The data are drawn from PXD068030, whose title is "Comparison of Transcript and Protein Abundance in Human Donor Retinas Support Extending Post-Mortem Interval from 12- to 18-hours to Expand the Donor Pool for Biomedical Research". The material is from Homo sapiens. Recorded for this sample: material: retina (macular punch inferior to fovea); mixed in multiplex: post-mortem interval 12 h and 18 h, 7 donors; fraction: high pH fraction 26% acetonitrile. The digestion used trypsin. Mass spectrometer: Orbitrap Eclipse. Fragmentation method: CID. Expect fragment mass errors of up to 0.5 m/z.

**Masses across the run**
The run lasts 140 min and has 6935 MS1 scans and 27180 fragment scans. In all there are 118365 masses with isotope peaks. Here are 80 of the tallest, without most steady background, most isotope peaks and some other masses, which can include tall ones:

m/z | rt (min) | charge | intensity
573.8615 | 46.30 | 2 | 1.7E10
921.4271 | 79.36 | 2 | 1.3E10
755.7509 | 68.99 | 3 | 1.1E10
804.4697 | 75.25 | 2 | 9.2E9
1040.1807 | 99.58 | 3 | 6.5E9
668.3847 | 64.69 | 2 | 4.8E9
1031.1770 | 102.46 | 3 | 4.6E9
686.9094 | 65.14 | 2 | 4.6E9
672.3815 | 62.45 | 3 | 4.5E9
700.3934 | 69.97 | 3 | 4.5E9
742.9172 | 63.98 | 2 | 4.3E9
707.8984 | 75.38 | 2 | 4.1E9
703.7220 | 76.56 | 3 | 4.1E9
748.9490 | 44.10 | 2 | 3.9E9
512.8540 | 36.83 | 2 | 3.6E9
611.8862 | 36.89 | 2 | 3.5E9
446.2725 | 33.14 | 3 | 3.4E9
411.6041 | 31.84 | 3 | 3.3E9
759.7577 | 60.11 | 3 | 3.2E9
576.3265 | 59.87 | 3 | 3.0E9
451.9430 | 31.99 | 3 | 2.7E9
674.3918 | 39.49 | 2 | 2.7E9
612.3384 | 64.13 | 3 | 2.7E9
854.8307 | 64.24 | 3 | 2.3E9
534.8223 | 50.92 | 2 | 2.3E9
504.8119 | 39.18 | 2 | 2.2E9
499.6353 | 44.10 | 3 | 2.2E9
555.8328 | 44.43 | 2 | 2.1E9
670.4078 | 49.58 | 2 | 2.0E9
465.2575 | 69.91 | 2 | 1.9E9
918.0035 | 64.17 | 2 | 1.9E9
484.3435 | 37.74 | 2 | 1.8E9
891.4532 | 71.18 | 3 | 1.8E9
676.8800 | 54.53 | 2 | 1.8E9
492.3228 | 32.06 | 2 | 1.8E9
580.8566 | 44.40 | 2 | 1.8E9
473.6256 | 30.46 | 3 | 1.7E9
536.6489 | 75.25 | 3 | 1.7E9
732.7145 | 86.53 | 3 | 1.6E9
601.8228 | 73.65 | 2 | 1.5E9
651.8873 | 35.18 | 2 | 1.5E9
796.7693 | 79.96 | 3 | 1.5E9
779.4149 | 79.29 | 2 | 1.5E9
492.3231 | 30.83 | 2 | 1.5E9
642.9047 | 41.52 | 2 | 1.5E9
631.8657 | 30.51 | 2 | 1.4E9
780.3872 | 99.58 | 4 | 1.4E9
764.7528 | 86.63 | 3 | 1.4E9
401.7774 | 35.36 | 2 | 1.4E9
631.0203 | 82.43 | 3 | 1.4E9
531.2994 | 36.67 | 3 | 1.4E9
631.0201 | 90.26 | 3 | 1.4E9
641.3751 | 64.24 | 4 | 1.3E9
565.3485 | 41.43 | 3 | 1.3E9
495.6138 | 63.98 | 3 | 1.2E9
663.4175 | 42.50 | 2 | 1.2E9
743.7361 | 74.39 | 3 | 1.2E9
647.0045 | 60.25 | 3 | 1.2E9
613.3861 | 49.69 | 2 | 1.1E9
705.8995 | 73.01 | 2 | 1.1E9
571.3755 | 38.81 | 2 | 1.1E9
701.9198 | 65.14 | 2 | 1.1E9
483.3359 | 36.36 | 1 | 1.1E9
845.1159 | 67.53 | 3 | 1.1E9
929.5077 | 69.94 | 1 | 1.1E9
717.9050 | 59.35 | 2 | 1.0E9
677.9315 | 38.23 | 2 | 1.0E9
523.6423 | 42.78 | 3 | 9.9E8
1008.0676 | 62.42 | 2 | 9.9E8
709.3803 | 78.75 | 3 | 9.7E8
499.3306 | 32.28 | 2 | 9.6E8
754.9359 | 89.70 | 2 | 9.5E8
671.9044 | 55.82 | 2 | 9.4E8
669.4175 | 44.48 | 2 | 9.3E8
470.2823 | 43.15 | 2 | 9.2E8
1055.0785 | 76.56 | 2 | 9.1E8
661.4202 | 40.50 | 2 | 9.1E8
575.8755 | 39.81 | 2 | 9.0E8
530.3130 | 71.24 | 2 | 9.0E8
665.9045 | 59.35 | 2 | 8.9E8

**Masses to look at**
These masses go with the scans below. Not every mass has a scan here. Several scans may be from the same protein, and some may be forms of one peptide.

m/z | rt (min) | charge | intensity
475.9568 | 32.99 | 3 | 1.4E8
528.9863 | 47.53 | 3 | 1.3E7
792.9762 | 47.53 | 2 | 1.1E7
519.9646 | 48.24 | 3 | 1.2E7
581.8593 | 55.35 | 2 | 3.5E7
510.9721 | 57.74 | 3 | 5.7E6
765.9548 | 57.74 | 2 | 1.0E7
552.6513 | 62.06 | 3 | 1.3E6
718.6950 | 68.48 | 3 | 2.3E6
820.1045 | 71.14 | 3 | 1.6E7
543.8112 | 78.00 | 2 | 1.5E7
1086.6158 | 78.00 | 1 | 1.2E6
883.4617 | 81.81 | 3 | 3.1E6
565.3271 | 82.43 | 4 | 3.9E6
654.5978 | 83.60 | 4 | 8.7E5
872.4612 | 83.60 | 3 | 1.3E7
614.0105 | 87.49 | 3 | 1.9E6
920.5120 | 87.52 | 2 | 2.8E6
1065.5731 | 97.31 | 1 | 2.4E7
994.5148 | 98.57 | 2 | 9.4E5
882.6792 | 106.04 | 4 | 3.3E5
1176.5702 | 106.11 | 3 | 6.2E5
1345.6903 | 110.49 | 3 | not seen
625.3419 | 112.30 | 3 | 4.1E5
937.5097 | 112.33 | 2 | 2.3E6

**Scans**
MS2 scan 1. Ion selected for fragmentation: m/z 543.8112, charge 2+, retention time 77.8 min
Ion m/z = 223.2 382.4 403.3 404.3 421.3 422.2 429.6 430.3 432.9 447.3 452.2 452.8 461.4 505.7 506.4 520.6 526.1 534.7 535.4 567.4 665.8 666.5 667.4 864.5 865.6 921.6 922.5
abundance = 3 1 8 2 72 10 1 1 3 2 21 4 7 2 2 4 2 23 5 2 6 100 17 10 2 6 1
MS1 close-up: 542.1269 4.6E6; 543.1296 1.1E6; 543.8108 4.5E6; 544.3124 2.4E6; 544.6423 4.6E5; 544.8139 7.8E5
Peak annotations: y2 (223.2), y4 (421.3), b2 (567.4), b3 (666.5), b5 (864.5), b6 (921.6), y4-H2O (403.3), p-H2O++ (534.7), y4 isotope (422.2), b3 isotope (667.4), b5 isotope (865.6), b6 isotope (922.5)
Possible sequences:
  (tmtpro)-VYVPTGF | 99%
From: Epoxide hydrolase 1 (EPHX1, P07099)

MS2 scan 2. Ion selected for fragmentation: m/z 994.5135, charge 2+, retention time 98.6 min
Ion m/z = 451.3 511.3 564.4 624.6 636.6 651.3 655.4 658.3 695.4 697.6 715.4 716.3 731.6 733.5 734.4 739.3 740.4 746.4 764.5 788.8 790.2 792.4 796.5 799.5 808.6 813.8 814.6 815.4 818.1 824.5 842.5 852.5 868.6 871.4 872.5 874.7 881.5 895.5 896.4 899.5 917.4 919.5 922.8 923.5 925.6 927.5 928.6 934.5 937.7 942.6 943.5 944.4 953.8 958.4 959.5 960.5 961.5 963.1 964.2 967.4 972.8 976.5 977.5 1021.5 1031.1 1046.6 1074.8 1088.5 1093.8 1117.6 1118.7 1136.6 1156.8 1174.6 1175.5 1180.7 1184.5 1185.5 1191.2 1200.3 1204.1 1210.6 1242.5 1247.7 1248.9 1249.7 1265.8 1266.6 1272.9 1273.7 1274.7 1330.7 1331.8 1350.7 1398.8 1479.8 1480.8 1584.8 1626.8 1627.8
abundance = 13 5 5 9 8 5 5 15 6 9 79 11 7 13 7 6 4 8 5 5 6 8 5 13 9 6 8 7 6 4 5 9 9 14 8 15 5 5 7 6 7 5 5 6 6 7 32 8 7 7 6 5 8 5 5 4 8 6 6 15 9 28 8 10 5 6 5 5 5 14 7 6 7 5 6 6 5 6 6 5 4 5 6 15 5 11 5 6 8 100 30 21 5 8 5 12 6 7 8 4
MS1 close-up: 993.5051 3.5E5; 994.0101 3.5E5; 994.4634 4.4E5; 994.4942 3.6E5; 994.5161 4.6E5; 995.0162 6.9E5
Peak annotations: y6 (658.3), y7 (715.4), y9 (871.4), y12 (1185.5), y13 (1242.5), y16 (1584.8), b4 (746.4), b6 (917.4), b7 (1046.6), b8 (1117.6), b9 (1174.6), b10 (1273.7), b11 (1330.7), b6-H2O (899.5), y7 isotope (716.3), y9 isotope (872.5), b8 isotope (1118.7), b10 isotope (1274.7), b11 isotope (1331.8)
Possible sequences:
  (tmtpro)-VWGVGNEAGVGPGLGEW | 99%
From: Very-long-chain 3-oxoacyl-CoA reductase (HSD17B12, Q53GQ0)

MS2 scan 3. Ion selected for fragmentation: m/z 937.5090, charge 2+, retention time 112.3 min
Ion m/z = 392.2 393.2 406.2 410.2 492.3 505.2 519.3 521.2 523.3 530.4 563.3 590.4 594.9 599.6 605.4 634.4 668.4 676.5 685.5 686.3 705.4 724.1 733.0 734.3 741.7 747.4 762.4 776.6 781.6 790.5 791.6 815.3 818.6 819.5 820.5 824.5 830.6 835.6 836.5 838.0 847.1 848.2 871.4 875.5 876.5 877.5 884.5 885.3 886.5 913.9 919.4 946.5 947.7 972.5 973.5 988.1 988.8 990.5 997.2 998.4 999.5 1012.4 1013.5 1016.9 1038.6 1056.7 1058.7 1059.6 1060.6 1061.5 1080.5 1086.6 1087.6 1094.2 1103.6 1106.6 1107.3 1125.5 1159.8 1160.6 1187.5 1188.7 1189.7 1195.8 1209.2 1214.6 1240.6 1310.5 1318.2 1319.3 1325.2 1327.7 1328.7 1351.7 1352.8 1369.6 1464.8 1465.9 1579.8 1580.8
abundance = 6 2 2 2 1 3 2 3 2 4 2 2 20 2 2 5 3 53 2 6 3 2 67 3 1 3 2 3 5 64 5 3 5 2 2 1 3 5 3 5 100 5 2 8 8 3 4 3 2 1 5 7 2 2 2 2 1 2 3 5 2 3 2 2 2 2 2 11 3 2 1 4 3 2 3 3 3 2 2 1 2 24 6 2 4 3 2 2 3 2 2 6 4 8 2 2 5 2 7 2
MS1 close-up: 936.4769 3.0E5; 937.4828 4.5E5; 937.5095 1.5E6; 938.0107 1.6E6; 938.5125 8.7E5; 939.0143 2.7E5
Peak annotations: y3 (410.2), y4 (523.3), y5 (686.3), y6 (815.3), b3 (590.4), b4 (705.4), b5 (818.6), b6 (946.5), b7 (1059.6), b8 (1188.7), b9 (1351.7), b10 (1464.8), b11 (1579.8), y3-H2O (392.2), y4-H2O (505.2), y5-H2O (668.4), a5 (790.5), y3-H2O isotope (393.2), b5 isotope (819.5), b6 isotope (947.7), b7 isotope (1060.6), b8 isotope (1189.7), b9 isotope (1352.8), b10 isotope (1465.9), b11 isotope (1580.8)
Possible sequences:
  (tmtpro)-TLADLQLEYLDLY | 90%
From: Aldo-keto reductase family 1 member A1 (AKR1A1, P14550)

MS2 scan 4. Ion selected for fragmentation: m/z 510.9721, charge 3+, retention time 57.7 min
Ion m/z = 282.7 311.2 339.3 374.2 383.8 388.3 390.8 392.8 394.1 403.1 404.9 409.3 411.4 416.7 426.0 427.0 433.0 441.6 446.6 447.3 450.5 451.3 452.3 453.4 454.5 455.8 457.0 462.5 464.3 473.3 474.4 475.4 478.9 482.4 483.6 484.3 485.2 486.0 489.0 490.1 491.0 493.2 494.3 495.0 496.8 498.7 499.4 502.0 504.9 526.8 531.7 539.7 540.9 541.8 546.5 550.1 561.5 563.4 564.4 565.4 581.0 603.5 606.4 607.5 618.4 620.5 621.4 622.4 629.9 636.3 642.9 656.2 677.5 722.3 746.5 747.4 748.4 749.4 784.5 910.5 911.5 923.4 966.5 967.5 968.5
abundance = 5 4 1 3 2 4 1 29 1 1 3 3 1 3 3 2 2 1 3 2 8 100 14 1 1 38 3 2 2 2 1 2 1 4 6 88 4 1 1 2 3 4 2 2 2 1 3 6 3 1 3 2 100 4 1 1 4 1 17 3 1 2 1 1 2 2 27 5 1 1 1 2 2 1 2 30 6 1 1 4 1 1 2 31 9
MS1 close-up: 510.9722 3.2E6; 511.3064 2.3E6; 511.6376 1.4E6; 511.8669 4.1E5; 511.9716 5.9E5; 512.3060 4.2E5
Peak annotations: y1 (451.3), y2 (564.4), y2++ (282.7), y3 (621.4), y3++ (311.2), y4++ (392.8), b3 (618.4), b4 (747.4), b5 (910.5), b5++ (455.8), b6 (967.5), b6++ (484.3), b7++ (540.9), y1 isotope (452.3), y2 isotope (565.4), y3 isotope (622.4), b4 isotope (748.4), b5 isotope (911.5), b6 isotope (968.5)
Possible sequences:
  (tmtpro)-AELEYGLK(tmtpro) | 99%
From: Hexokinase HKDC1 (HKDC1, Q2TB90)

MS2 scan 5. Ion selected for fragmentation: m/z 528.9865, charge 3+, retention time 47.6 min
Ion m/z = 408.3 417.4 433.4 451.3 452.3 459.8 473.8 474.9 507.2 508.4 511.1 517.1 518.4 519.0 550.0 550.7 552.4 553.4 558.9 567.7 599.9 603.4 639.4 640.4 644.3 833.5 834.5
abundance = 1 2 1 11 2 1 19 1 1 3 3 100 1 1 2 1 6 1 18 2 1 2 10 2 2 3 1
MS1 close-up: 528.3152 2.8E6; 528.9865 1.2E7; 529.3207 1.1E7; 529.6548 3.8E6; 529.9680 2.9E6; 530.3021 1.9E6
Peak annotations: y1 (451.3), y2 (552.4), y3 (639.4), b6 (833.5), b6++ (417.4), b7++ (473.8), b8++ (517.1), b9++ (567.7), b8-H2O++ (508.4), b9-H2O++ (558.9), y1 isotope (452.3), y2 isotope (553.4), y3 isotope (640.4), b6 isotope (834.5)
Possible sequences:
  (tmtpro)-AALESGISTK(tmtpro) | 90%
From: MAGUK p55 subfamily member 2 (MPP2, Q14168)

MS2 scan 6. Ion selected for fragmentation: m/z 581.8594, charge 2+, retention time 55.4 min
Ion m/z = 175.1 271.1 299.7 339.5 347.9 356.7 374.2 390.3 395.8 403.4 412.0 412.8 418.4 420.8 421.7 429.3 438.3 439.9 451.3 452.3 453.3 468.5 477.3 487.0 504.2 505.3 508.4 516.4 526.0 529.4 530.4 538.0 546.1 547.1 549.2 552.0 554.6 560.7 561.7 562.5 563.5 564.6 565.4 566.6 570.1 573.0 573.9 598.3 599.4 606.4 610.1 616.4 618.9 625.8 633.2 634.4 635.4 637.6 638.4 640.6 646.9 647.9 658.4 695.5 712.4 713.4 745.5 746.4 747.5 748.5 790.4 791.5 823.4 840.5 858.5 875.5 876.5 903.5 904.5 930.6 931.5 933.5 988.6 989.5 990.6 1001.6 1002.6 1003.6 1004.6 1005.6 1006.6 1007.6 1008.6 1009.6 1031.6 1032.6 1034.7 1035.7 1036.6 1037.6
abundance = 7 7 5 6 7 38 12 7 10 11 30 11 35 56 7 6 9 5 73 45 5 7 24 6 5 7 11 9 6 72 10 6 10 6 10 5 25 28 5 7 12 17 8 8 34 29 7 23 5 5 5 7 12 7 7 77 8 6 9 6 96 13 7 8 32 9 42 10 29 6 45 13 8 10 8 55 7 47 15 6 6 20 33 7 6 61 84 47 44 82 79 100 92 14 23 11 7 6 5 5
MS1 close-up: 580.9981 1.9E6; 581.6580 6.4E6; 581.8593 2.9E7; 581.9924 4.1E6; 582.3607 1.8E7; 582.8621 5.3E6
Peak annotations: y1 (175.1), y4 (529.4), y5 (658.4), y6 (745.5), b1 (418.4), b2 (505.3), b3 (634.4), b4 (747.5), b5 (875.5), b6 (988.6), y2-NH3 (271.1), b3-H2O (616.4), b5-NH3 (858.5), a1 (390.3), a2 (477.3), a3 (606.4), p-H2O++ (573.0), y4 isotope (530.4), b3 isotope (635.4), y6 isotope (746.4), b4 isotope (748.5), b5 isotope (876.5), b6 isotope (989.5)
Possible sequences:
  (tmtpro)-LSELQLR | 98%
From: Probable E3 ubiquitin-protein ligase HERC1 (HERC1, Q15751) (or a close relative)

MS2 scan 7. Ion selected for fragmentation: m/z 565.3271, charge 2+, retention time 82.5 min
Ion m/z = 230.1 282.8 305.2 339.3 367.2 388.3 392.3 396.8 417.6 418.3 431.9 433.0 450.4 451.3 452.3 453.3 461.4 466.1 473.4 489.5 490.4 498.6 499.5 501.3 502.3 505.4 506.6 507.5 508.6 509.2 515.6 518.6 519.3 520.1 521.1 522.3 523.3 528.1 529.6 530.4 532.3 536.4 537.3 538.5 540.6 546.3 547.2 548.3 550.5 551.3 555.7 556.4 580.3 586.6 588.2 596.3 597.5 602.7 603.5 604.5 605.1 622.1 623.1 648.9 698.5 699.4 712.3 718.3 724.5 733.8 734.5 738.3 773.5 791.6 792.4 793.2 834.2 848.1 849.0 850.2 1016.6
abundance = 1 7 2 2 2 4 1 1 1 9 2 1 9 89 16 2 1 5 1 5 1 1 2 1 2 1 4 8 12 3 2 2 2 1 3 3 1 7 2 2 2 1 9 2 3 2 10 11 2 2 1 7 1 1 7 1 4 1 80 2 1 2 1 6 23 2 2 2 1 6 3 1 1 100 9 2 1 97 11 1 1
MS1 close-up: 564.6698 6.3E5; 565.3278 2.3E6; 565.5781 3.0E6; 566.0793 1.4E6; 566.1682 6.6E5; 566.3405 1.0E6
Peak annotations: no assignments
Possible sequences: no reliable match

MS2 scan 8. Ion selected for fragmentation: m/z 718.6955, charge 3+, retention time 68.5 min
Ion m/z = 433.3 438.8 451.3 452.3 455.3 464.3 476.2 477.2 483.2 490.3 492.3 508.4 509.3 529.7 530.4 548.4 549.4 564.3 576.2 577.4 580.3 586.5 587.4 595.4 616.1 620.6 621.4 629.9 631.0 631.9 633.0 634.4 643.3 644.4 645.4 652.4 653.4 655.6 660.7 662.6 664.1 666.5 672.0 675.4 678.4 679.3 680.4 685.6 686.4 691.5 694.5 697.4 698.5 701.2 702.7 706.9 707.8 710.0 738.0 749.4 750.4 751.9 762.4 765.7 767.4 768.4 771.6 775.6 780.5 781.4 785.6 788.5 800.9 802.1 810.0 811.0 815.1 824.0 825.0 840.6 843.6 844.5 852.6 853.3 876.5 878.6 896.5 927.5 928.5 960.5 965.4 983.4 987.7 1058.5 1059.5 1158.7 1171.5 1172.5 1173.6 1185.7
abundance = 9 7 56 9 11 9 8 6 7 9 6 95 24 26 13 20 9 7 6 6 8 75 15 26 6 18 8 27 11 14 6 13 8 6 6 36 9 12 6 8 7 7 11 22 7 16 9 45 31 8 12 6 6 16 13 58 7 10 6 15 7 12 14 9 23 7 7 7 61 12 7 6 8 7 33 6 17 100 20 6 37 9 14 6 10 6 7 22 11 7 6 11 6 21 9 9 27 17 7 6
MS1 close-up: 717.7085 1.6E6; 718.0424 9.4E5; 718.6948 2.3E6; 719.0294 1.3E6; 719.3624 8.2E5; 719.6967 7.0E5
Peak annotations: y1 (451.3), y2 (508.4), y3 (595.4), y4 (652.4), y5 (767.4), y6 (896.5), y7 (983.4), y7++ (492.3), b2 (580.3), b5 (927.5), b6 (1058.5), b7 (1171.5), b7++ (586.5), b8++ (629.9), b9++ (694.5), b10++ (751.9), b11++ (780.5), b12++ (824.0), b13++ (852.6), y2-H2O (490.3), y4-H2O (634.4), y5-H2O (749.4), b4-H2O (762.4), b9-H2O++ (685.6), b12-H2O++ (815.1), b13-H2O++ (843.6), y1 isotope (452.3), y2 isotope (509.3), y4 isotope (653.4), y5 isotope (768.4), b5 isotope (928.5), b6 isotope (1059.5), b7 isotope (1172.5)
Possible sequences:
  (tmtpro)-C(cam)DVTFMLSEDGSGK(tmtpro) | 99%
From: Hexokinase HKDC1 (HKDC1, Q2TB90)

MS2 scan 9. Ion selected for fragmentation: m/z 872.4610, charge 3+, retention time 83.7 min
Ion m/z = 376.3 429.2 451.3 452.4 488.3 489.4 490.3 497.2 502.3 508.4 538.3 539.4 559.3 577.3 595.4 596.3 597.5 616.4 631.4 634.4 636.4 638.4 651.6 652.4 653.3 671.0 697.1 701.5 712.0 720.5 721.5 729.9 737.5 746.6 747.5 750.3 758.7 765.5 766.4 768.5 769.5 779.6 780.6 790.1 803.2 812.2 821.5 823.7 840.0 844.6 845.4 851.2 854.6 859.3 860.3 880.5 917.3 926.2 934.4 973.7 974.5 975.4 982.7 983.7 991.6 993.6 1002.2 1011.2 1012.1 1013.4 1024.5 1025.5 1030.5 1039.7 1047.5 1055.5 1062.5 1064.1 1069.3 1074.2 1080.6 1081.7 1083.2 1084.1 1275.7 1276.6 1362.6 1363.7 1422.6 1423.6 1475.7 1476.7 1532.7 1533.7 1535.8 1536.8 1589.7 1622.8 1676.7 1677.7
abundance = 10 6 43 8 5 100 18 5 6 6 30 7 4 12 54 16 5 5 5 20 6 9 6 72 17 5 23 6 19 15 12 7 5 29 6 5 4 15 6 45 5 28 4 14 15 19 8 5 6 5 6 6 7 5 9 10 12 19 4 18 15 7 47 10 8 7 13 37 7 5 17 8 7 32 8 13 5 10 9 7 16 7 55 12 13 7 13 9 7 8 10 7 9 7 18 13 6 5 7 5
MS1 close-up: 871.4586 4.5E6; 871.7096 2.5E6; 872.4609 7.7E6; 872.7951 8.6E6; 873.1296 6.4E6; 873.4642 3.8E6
Peak annotations: y1 (451.3), y2 (538.3), y3 (595.4), y4 (652.4), y5 (765.5), y6 (880.5), y7 (993.6), y8 (1080.6), y10++ (671.0), y13++ (821.5), y18++ (1064.1), b1 (376.3), b2 (489.4), b4 (701.5), b6 (845.4), b10 (1275.7), b10++ (638.4), b11 (1422.6), b11++ (712.0), b12 (1535.8), b12++ (768.5), b13 (1622.8), b15++ (926.2), b16++ (982.7), b17++ (1011.2), b18++ (1039.7), b19++ (1083.2), y3-H2O (577.3), y4-H2O (634.4), y8-H2O (1062.5), b13-H2O++ (803.2), b16-H2O++ (973.7), b17-H2O++ (1002.2), b18-H2O++ (1030.5), b19-H2O++ (1074.2), y1 isotope (452.4), b2 isotope (490.3), y2 isotope (539.4), y3 isotope (596.3), y4 isotope (653.3), y5 isotope (766.4), y8 isotope (1081.7), b10 isotope (1276.6), b12 isotope (1536.8)
Possible sequences:
  (tmtpro)-AIPDGSEN(deam)GEFLSLDLGGSK(tmtpro) | 95%
From: Hexokinase HKDC1 (HKDC1, Q2TB90)

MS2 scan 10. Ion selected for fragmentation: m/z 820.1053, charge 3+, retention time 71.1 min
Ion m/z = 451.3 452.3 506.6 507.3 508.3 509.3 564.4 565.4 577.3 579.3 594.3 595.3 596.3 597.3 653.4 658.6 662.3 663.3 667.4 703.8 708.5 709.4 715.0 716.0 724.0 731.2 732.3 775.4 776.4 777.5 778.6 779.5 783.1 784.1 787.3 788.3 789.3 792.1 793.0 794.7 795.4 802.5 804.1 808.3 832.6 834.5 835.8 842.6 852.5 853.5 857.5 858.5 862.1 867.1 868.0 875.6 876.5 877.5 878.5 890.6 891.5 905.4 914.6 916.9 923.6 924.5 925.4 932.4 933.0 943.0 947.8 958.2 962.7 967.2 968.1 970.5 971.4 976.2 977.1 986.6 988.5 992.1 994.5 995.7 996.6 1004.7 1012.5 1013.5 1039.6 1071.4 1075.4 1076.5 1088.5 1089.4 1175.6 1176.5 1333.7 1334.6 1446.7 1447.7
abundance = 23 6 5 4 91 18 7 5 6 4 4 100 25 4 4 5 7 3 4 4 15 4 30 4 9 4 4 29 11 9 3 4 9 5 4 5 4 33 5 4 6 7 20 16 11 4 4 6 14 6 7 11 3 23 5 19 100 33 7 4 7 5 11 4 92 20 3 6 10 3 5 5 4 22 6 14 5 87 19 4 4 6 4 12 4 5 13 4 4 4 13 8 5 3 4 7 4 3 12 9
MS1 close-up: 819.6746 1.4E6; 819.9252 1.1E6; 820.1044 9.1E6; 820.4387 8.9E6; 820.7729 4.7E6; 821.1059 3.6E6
Peak annotations: y1 (451.3), y2 (508.3), y3 (595.3), y4 (708.5), y6 (852.5), y7 (1012.5), y13++ (792.1), b3 (662.3), b4 (775.4), b5 (876.5), b7 (1088.5), b8 (1175.6), b10 (1333.7), b11 (1446.7), b11++ (724.0), b12++ (804.1), b13++ (832.6), b16++ (976.2), y3-H2O (577.3), y6-H2O (834.5), y7-H2O (994.5), y13-H2O++ (783.1), b5-H2O (858.5), b11-H2O++ (715.0), b14-H2O++ (867.1), b15-H2O++ (923.6), b16-H2O++ (967.2), b17-H2O++ (995.7), y1 isotope (452.3), y2 isotope (509.3), y3 isotope (596.3), b3 isotope (663.3), y4 isotope (709.4), b4 isotope (776.4), y6 isotope (853.5), b5 isotope (877.5), y7 isotope (1013.5), b7 isotope (1089.4), b10 isotope (1334.6), b11 isotope (1447.7)
Possible sequences:
  (tmtpro)-DLELTPN(deam)SGTLC(cam)GSLSGK(tmtpro) | 95%
From: MAGUK p55 subfamily member 2 (MPP2, Q14168)

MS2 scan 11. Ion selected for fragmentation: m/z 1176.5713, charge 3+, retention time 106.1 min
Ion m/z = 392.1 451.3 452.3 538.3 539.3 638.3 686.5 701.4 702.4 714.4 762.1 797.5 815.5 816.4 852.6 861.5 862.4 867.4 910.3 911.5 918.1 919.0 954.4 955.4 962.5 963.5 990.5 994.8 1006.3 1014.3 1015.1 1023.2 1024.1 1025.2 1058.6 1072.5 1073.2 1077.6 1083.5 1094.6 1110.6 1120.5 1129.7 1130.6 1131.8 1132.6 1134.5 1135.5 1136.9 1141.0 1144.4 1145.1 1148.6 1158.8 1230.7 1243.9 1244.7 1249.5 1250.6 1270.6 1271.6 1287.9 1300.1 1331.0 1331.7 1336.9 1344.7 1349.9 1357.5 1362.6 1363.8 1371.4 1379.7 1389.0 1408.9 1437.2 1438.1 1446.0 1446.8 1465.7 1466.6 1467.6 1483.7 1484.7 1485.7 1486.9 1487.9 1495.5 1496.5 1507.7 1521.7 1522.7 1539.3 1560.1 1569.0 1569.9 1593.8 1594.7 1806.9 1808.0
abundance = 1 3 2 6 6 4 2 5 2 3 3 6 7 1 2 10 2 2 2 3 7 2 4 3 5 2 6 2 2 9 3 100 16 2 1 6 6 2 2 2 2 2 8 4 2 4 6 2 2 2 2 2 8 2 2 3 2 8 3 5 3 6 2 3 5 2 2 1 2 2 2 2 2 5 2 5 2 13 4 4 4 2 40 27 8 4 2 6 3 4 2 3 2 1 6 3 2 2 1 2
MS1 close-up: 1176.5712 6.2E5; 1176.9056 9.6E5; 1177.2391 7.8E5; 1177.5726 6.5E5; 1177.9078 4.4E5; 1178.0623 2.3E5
Peak annotations: y1 (451.3), y2 (538.3), y3 (701.4), y4 (815.5), y5 (962.5), y6 (1077.6), y7 (1134.5), y8 (1249.5), y10 (1522.7), y11 (1593.8), y12++ (861.5), y13++ (918.1), y15++ (1023.2), y16++ (1072.5), y17++ (1129.7), y23++ (1446.0), b3 (392.1), b5 (638.3), b7 (867.4), b8 (954.4), b11 (1270.6), b13 (1483.7), b19++ (1083.5), y9-H2O (1344.7), y15-H2O++ (1014.3), b13-H2O (1465.7), b13-NH3 (1466.6), y3 isotope (702.4), y4 isotope (816.4), y5 isotope (963.5), y7 isotope (1135.5), y8 isotope (1250.6), b11 isotope (1271.6), b13-NH3 isotope (1467.6), b13 isotope (1484.7), y11 isotope (1594.7)
Possible sequences:
  (ac)-SYVFVNDSSQTNVPLLQAC(cam)IDGDFNYSK(tmtpro) | 99%
From: Ankyrin repeat domain-containing protein 46 (ANKRD46, Q86W74)

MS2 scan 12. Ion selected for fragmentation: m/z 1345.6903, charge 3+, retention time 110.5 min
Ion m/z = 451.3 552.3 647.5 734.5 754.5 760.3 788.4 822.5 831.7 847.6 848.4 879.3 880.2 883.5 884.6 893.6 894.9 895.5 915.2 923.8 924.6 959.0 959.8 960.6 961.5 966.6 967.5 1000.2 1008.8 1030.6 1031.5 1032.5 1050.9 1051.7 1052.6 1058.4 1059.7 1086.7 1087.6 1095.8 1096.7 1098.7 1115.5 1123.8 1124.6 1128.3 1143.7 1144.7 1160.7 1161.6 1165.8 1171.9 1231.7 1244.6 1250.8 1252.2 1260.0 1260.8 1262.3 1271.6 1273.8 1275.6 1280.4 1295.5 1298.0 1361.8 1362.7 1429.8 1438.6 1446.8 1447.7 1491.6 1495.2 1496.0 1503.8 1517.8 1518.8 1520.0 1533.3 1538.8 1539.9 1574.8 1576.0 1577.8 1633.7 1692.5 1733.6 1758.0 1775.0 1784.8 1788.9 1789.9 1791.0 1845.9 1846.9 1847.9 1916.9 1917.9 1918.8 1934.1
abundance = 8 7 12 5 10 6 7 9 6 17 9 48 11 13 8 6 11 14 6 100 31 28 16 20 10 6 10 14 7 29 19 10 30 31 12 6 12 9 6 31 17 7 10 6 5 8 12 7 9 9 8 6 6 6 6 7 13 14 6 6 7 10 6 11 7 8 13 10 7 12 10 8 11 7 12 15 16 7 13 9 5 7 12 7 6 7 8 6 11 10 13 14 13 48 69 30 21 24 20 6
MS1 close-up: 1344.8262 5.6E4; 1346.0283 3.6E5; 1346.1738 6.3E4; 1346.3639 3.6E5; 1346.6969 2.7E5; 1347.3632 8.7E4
Peak annotations: y1 (451.3), y2 (552.3), y4 (754.5), y5 (883.5), y6 (1030.6), y7 (1143.7), y9 (1361.8), y11 (1577.8), y13 (1788.9), y13++ (894.9), y14 (1845.9), y15 (1916.9), y15++ (959.0), y16++ (1008.8), y22++ (1260.0), b3 (647.5), b5 (847.6), b6 (960.6), b8 (1160.7), b9 (1275.6), b11 (1517.8), b12 (1574.8), b14 (1775.0), b26++ (1446.8), b14-NH3 (1758.0), y14++ or b15++ (923.8), b19-H2O++ or y18-H2O++ (1086.7), b19++ or y18++ (1095.8), b5 isotope (848.4), y5 isotope (884.6), b6 isotope (961.5), y7 isotope (1144.7), b11 isotope (1518.8), y13 isotope (1789.9), y15 isotope (1917.9)
Possible sequences:
  (tmtpro)-ENVSILAEDLEGSLASSVAGPNSESMIFETTTK(tmtpro) | 99%
From: Nuclear pore complex protein Nup133 (NUP133, Q8WUM0)

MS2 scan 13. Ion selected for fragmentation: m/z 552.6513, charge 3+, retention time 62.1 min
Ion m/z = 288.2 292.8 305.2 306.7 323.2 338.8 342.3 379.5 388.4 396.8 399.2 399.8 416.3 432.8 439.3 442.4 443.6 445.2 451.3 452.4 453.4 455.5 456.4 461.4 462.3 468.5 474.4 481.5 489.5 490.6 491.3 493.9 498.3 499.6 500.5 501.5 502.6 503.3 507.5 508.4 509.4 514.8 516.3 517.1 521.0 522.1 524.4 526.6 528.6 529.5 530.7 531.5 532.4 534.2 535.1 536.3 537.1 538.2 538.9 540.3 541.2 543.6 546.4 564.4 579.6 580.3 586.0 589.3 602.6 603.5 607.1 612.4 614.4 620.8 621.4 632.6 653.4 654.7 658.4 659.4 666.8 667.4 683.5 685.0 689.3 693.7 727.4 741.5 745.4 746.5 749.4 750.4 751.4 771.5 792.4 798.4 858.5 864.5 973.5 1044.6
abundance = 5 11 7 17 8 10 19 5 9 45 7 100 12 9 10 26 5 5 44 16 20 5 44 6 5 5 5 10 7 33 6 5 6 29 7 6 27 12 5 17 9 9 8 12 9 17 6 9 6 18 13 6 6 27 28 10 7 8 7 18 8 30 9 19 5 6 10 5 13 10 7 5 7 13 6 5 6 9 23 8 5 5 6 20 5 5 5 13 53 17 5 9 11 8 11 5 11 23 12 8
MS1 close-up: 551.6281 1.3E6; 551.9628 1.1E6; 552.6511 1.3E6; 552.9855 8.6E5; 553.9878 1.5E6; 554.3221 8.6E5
Compared with scan 6, the neutral mass is about 493.23 Da heavier. The peaks in common include scan 6's y4, y5 and y6.
Peak annotations: y2 (288.2), y3 (416.3), y4 (529.5), y5 (658.4), y6 (745.4), y7 (858.5), y8 (973.5), y9 (1044.6), y10++ (579.6), b1 (442.4), b4 (683.5), b4++ (342.3), b5 (798.4), b5++ (399.8), b6++ (456.4), b8++ (564.4), b10++ (685.0), b11++ (741.5), y5 isotope (659.4), y6 isotope (746.5)
Possible sequences:
  (tmtpro)-HGLADLSELQLR | 99%
From: Probable E3 ubiquitin-protein ligase HERC1 (HERC1, Q15751)

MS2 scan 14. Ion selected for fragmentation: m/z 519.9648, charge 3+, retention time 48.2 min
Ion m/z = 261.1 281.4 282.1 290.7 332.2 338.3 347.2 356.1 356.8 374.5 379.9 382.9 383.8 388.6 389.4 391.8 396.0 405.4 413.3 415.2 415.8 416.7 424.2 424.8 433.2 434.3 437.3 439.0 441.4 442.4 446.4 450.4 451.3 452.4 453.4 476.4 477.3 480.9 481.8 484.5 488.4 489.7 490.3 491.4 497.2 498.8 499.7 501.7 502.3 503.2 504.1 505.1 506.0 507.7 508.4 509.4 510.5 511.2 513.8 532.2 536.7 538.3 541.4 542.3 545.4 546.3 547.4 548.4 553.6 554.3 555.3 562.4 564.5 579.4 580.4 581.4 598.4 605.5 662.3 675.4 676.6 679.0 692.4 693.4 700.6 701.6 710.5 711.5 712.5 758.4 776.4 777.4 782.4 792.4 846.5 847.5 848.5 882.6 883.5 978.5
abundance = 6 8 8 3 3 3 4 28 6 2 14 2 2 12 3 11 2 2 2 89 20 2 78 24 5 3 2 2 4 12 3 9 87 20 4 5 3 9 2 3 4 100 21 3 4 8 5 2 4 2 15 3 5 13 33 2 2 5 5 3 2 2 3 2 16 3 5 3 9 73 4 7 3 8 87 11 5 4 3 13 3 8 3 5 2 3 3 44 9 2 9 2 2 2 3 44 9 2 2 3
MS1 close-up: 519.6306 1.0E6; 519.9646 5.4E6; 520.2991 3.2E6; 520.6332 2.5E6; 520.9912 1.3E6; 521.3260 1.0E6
Peak annotations: y1 (451.3), y2 (580.4), y3 (711.5), y3++ (356.1), y4 (782.4), y4++ (391.8), y5 (883.5), y5++ (442.4), b2 (547.4), b3 (675.4), b4 (776.4), b4++ (388.6), b5 (847.5), b5++ (424.2), b6 (978.5), b6++ (489.7), b7++ (554.3), y3-H2O (693.4), b4-H2O++ (379.9), b5-H2O++ (415.2), b6-H2O++ (480.9), b7-H2O++ (545.4), y1 isotope (452.4), y2 isotope (581.4), b3 isotope (676.6), y3 isotope (712.5), b4 isotope (777.4), b5 isotope (848.5)
Possible sequences:
  (tmtpro)-ELQTAMEK(tmtpro) | 99%
From: MAGUK p55 subfamily member 2 (MPP2, Q14168)

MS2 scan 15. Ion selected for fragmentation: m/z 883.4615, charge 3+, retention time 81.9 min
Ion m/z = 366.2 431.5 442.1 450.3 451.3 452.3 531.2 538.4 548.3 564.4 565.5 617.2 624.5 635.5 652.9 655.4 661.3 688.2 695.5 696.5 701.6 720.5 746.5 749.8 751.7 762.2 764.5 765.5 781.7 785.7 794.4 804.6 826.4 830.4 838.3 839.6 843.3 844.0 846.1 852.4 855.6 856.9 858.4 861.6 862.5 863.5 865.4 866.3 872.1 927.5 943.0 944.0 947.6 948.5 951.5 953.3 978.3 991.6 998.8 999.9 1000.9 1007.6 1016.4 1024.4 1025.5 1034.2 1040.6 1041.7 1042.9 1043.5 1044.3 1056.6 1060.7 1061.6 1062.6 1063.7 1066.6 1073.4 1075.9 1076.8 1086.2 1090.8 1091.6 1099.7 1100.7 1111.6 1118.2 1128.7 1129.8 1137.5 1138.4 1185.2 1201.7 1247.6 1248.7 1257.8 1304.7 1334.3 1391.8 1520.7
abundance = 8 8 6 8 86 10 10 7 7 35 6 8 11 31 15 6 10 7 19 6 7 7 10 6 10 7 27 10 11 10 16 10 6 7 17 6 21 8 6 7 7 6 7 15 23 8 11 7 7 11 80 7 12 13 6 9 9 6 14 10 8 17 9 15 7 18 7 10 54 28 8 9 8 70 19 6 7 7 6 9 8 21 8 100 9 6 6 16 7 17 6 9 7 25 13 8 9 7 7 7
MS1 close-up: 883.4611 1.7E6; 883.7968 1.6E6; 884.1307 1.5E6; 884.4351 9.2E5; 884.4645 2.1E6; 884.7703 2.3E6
Peak annotations: y1 (451.3), y2 (564.4), y3 (635.5), y4 (764.5), y5 (927.5), y6 (1041.7), y7 (1128.7), y8 (1257.8), y11++ (794.4), b2 (548.3), b3 (661.3), b6 (948.5), b7 (1061.6), b8 (1247.6), b8++ (624.5), b9 (1304.7), b9++ (652.9), b10 (1391.8), b11 (1520.7), b12++ (804.6), b13++ (861.6), b14++ (943.0), b15++ (1007.6), b16++ (1042.9), b17++ (1099.7), y4-H2O (746.5), y7-NH3 (1111.6), b2-NH3 (531.2), b13-H2O++ (852.4), b16-H2O++ (1034.2), y1 isotope (452.3), y2 isotope (565.5), y4 isotope (765.5), b7 isotope (1062.6), y7 isotope (1129.8), b8 isotope (1248.7)
Possible sequences:
  (tmtpro)-ENITDAIWGSESNYEAIK(tmtpro) | 99%
From: Nuclear pore complex protein Nup133 (NUP133, Q8WUM0)

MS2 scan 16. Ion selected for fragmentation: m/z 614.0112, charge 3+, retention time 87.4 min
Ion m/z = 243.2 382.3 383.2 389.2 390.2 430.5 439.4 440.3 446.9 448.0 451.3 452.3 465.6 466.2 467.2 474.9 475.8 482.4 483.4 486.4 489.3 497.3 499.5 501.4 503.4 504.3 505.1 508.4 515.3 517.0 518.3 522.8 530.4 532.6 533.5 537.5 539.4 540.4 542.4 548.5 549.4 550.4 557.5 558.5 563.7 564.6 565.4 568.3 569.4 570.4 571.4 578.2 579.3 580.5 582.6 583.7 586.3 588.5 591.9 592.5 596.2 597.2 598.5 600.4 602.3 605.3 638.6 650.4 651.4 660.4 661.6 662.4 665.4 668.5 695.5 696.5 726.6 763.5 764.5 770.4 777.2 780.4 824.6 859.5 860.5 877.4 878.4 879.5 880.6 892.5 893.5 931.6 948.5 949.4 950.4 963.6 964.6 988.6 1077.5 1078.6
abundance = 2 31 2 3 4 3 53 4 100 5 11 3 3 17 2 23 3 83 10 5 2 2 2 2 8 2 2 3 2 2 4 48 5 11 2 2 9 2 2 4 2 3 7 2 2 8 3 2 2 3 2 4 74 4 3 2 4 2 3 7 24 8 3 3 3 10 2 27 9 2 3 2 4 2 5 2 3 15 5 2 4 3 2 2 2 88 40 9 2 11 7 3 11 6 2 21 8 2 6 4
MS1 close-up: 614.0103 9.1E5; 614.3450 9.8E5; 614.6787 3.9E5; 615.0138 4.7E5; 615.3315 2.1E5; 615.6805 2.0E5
Peak annotations: y3 (389.2), y4 (518.3), y5 (665.4), y6 (780.4), y7 (877.4), y7++ (439.4), y8 (948.5), y8++ (474.9), y9 (1077.5), y9++ (539.4), y10++ (596.2), b2 (503.4), b3 (650.4), b4 (763.5), b5 (892.5), b5++ (446.9), b6 (963.6), b6++ (482.4), b8-H2O++ (579.3), b2 isotope (504.3), b3 isotope (651.4), b4 isotope (764.5), y7 isotope (878.4), b5 isotope (893.5), y8 isotope (949.4), b6 isotope (964.6), y9 isotope (1078.6)
Possible sequences:
  (tmtpro)-VVFIEAPDFETLR | 99%
From: MAGUK p55 subfamily member 2 (MPP2, Q14168)

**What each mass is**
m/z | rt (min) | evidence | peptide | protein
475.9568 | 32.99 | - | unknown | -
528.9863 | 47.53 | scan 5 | (tmtpro)-AALESGISTK(tmtpro) | MPP2
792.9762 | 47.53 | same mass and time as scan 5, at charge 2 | (tmtpro)-AALESGISTK(tmtpro) | MPP2
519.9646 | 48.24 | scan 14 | (tmtpro)-ELQTAMEK(tmtpro) | MPP2
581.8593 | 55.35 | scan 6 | (tmtpro)-LSELQLR | HERC1 (or a close relative)
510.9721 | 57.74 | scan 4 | (tmtpro)-AELEYGLK(tmtpro) | HKDC1
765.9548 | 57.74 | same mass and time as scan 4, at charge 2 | (tmtpro)-AELEYGLK(tmtpro) | HKDC1
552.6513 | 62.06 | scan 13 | (tmtpro)-HGLADLSELQLR | HERC1
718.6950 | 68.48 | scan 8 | (tmtpro)-C(cam)DVTFMLSEDGSGK(tmtpro) | HKDC1
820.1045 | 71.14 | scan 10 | (tmtpro)-DLELTPN(deam)SGTLC(cam)GSLSGK(tmtpro) | MPP2
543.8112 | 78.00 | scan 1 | (tmtpro)-VYVPTGF | EPHX1
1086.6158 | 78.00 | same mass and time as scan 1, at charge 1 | (tmtpro)-VYVPTGF | EPHX1
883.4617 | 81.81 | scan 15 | (tmtpro)-ENITDAIWGSESNYEAIK(tmtpro) | NUP133
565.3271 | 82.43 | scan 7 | unknown | -
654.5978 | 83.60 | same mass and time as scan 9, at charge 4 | (tmtpro)-AIPDGSEN(deam)GEFLSLDLGGSK(tmtpro) | HKDC1
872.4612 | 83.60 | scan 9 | (tmtpro)-AIPDGSEN(deam)GEFLSLDLGGSK(tmtpro) | HKDC1
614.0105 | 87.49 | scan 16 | (tmtpro)-VVFIEAPDFETLR | MPP2
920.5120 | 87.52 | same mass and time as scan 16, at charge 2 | (tmtpro)-VVFIEAPDFETLR | MPP2
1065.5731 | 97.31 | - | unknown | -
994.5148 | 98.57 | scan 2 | (tmtpro)-VWGVGNEAGVGPGLGEW | HSD17B12
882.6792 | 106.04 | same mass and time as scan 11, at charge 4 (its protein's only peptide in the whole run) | (ac)-SYVFVNDSSQTNVPLLQAC(cam)IDGDFNYSK(tmtpro) | ANKRD46 (rests on one peptide)
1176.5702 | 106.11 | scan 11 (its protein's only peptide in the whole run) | (ac)-SYVFVNDSSQTNVPLLQAC(cam)IDGDFNYSK(tmtpro) | ANKRD46 (rests on one peptide)
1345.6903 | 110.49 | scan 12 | (tmtpro)-ENVSILAEDLEGSLASSVAGPNSESMIFETTTK(tmtpro) | NUP133
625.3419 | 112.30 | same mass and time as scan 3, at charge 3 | (tmtpro)-TLADLQLEYLDLY | AKR1A1
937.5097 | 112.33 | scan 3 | (tmtpro)-TLADLQLEYLDLY | AKR1A1

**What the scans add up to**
- Scans 4, 8 and 9: 3 peptides of Hexokinase HKDC1 (HKDC1, Q2TB90). These scans cover residues 70-89, 493-500 and 885-898 of its 917 residues.
- Scans 5, 10, 14 and 16: 4 peptides of MAGUK p55 subfamily member 2 (MPP2, Q14168). These scans cover residues 323-340, 489-501, 506-515 and 555-562 of its 576 residues.
- Scans 6 and 13: 2 peptides of Probable E3 ubiquitin-protein ligase HERC1 (HERC1, Q15751). These scans cover residues 2286-2297 of its 4861 residues. 1 of the peptides could also come from a close relative.
- Scans 12 and 15: 2 peptides of Nuclear pore complex protein Nup133 (NUP133, Q8WUM0). These scans cover residues 318-335 and 477-509 of its 1156 residues.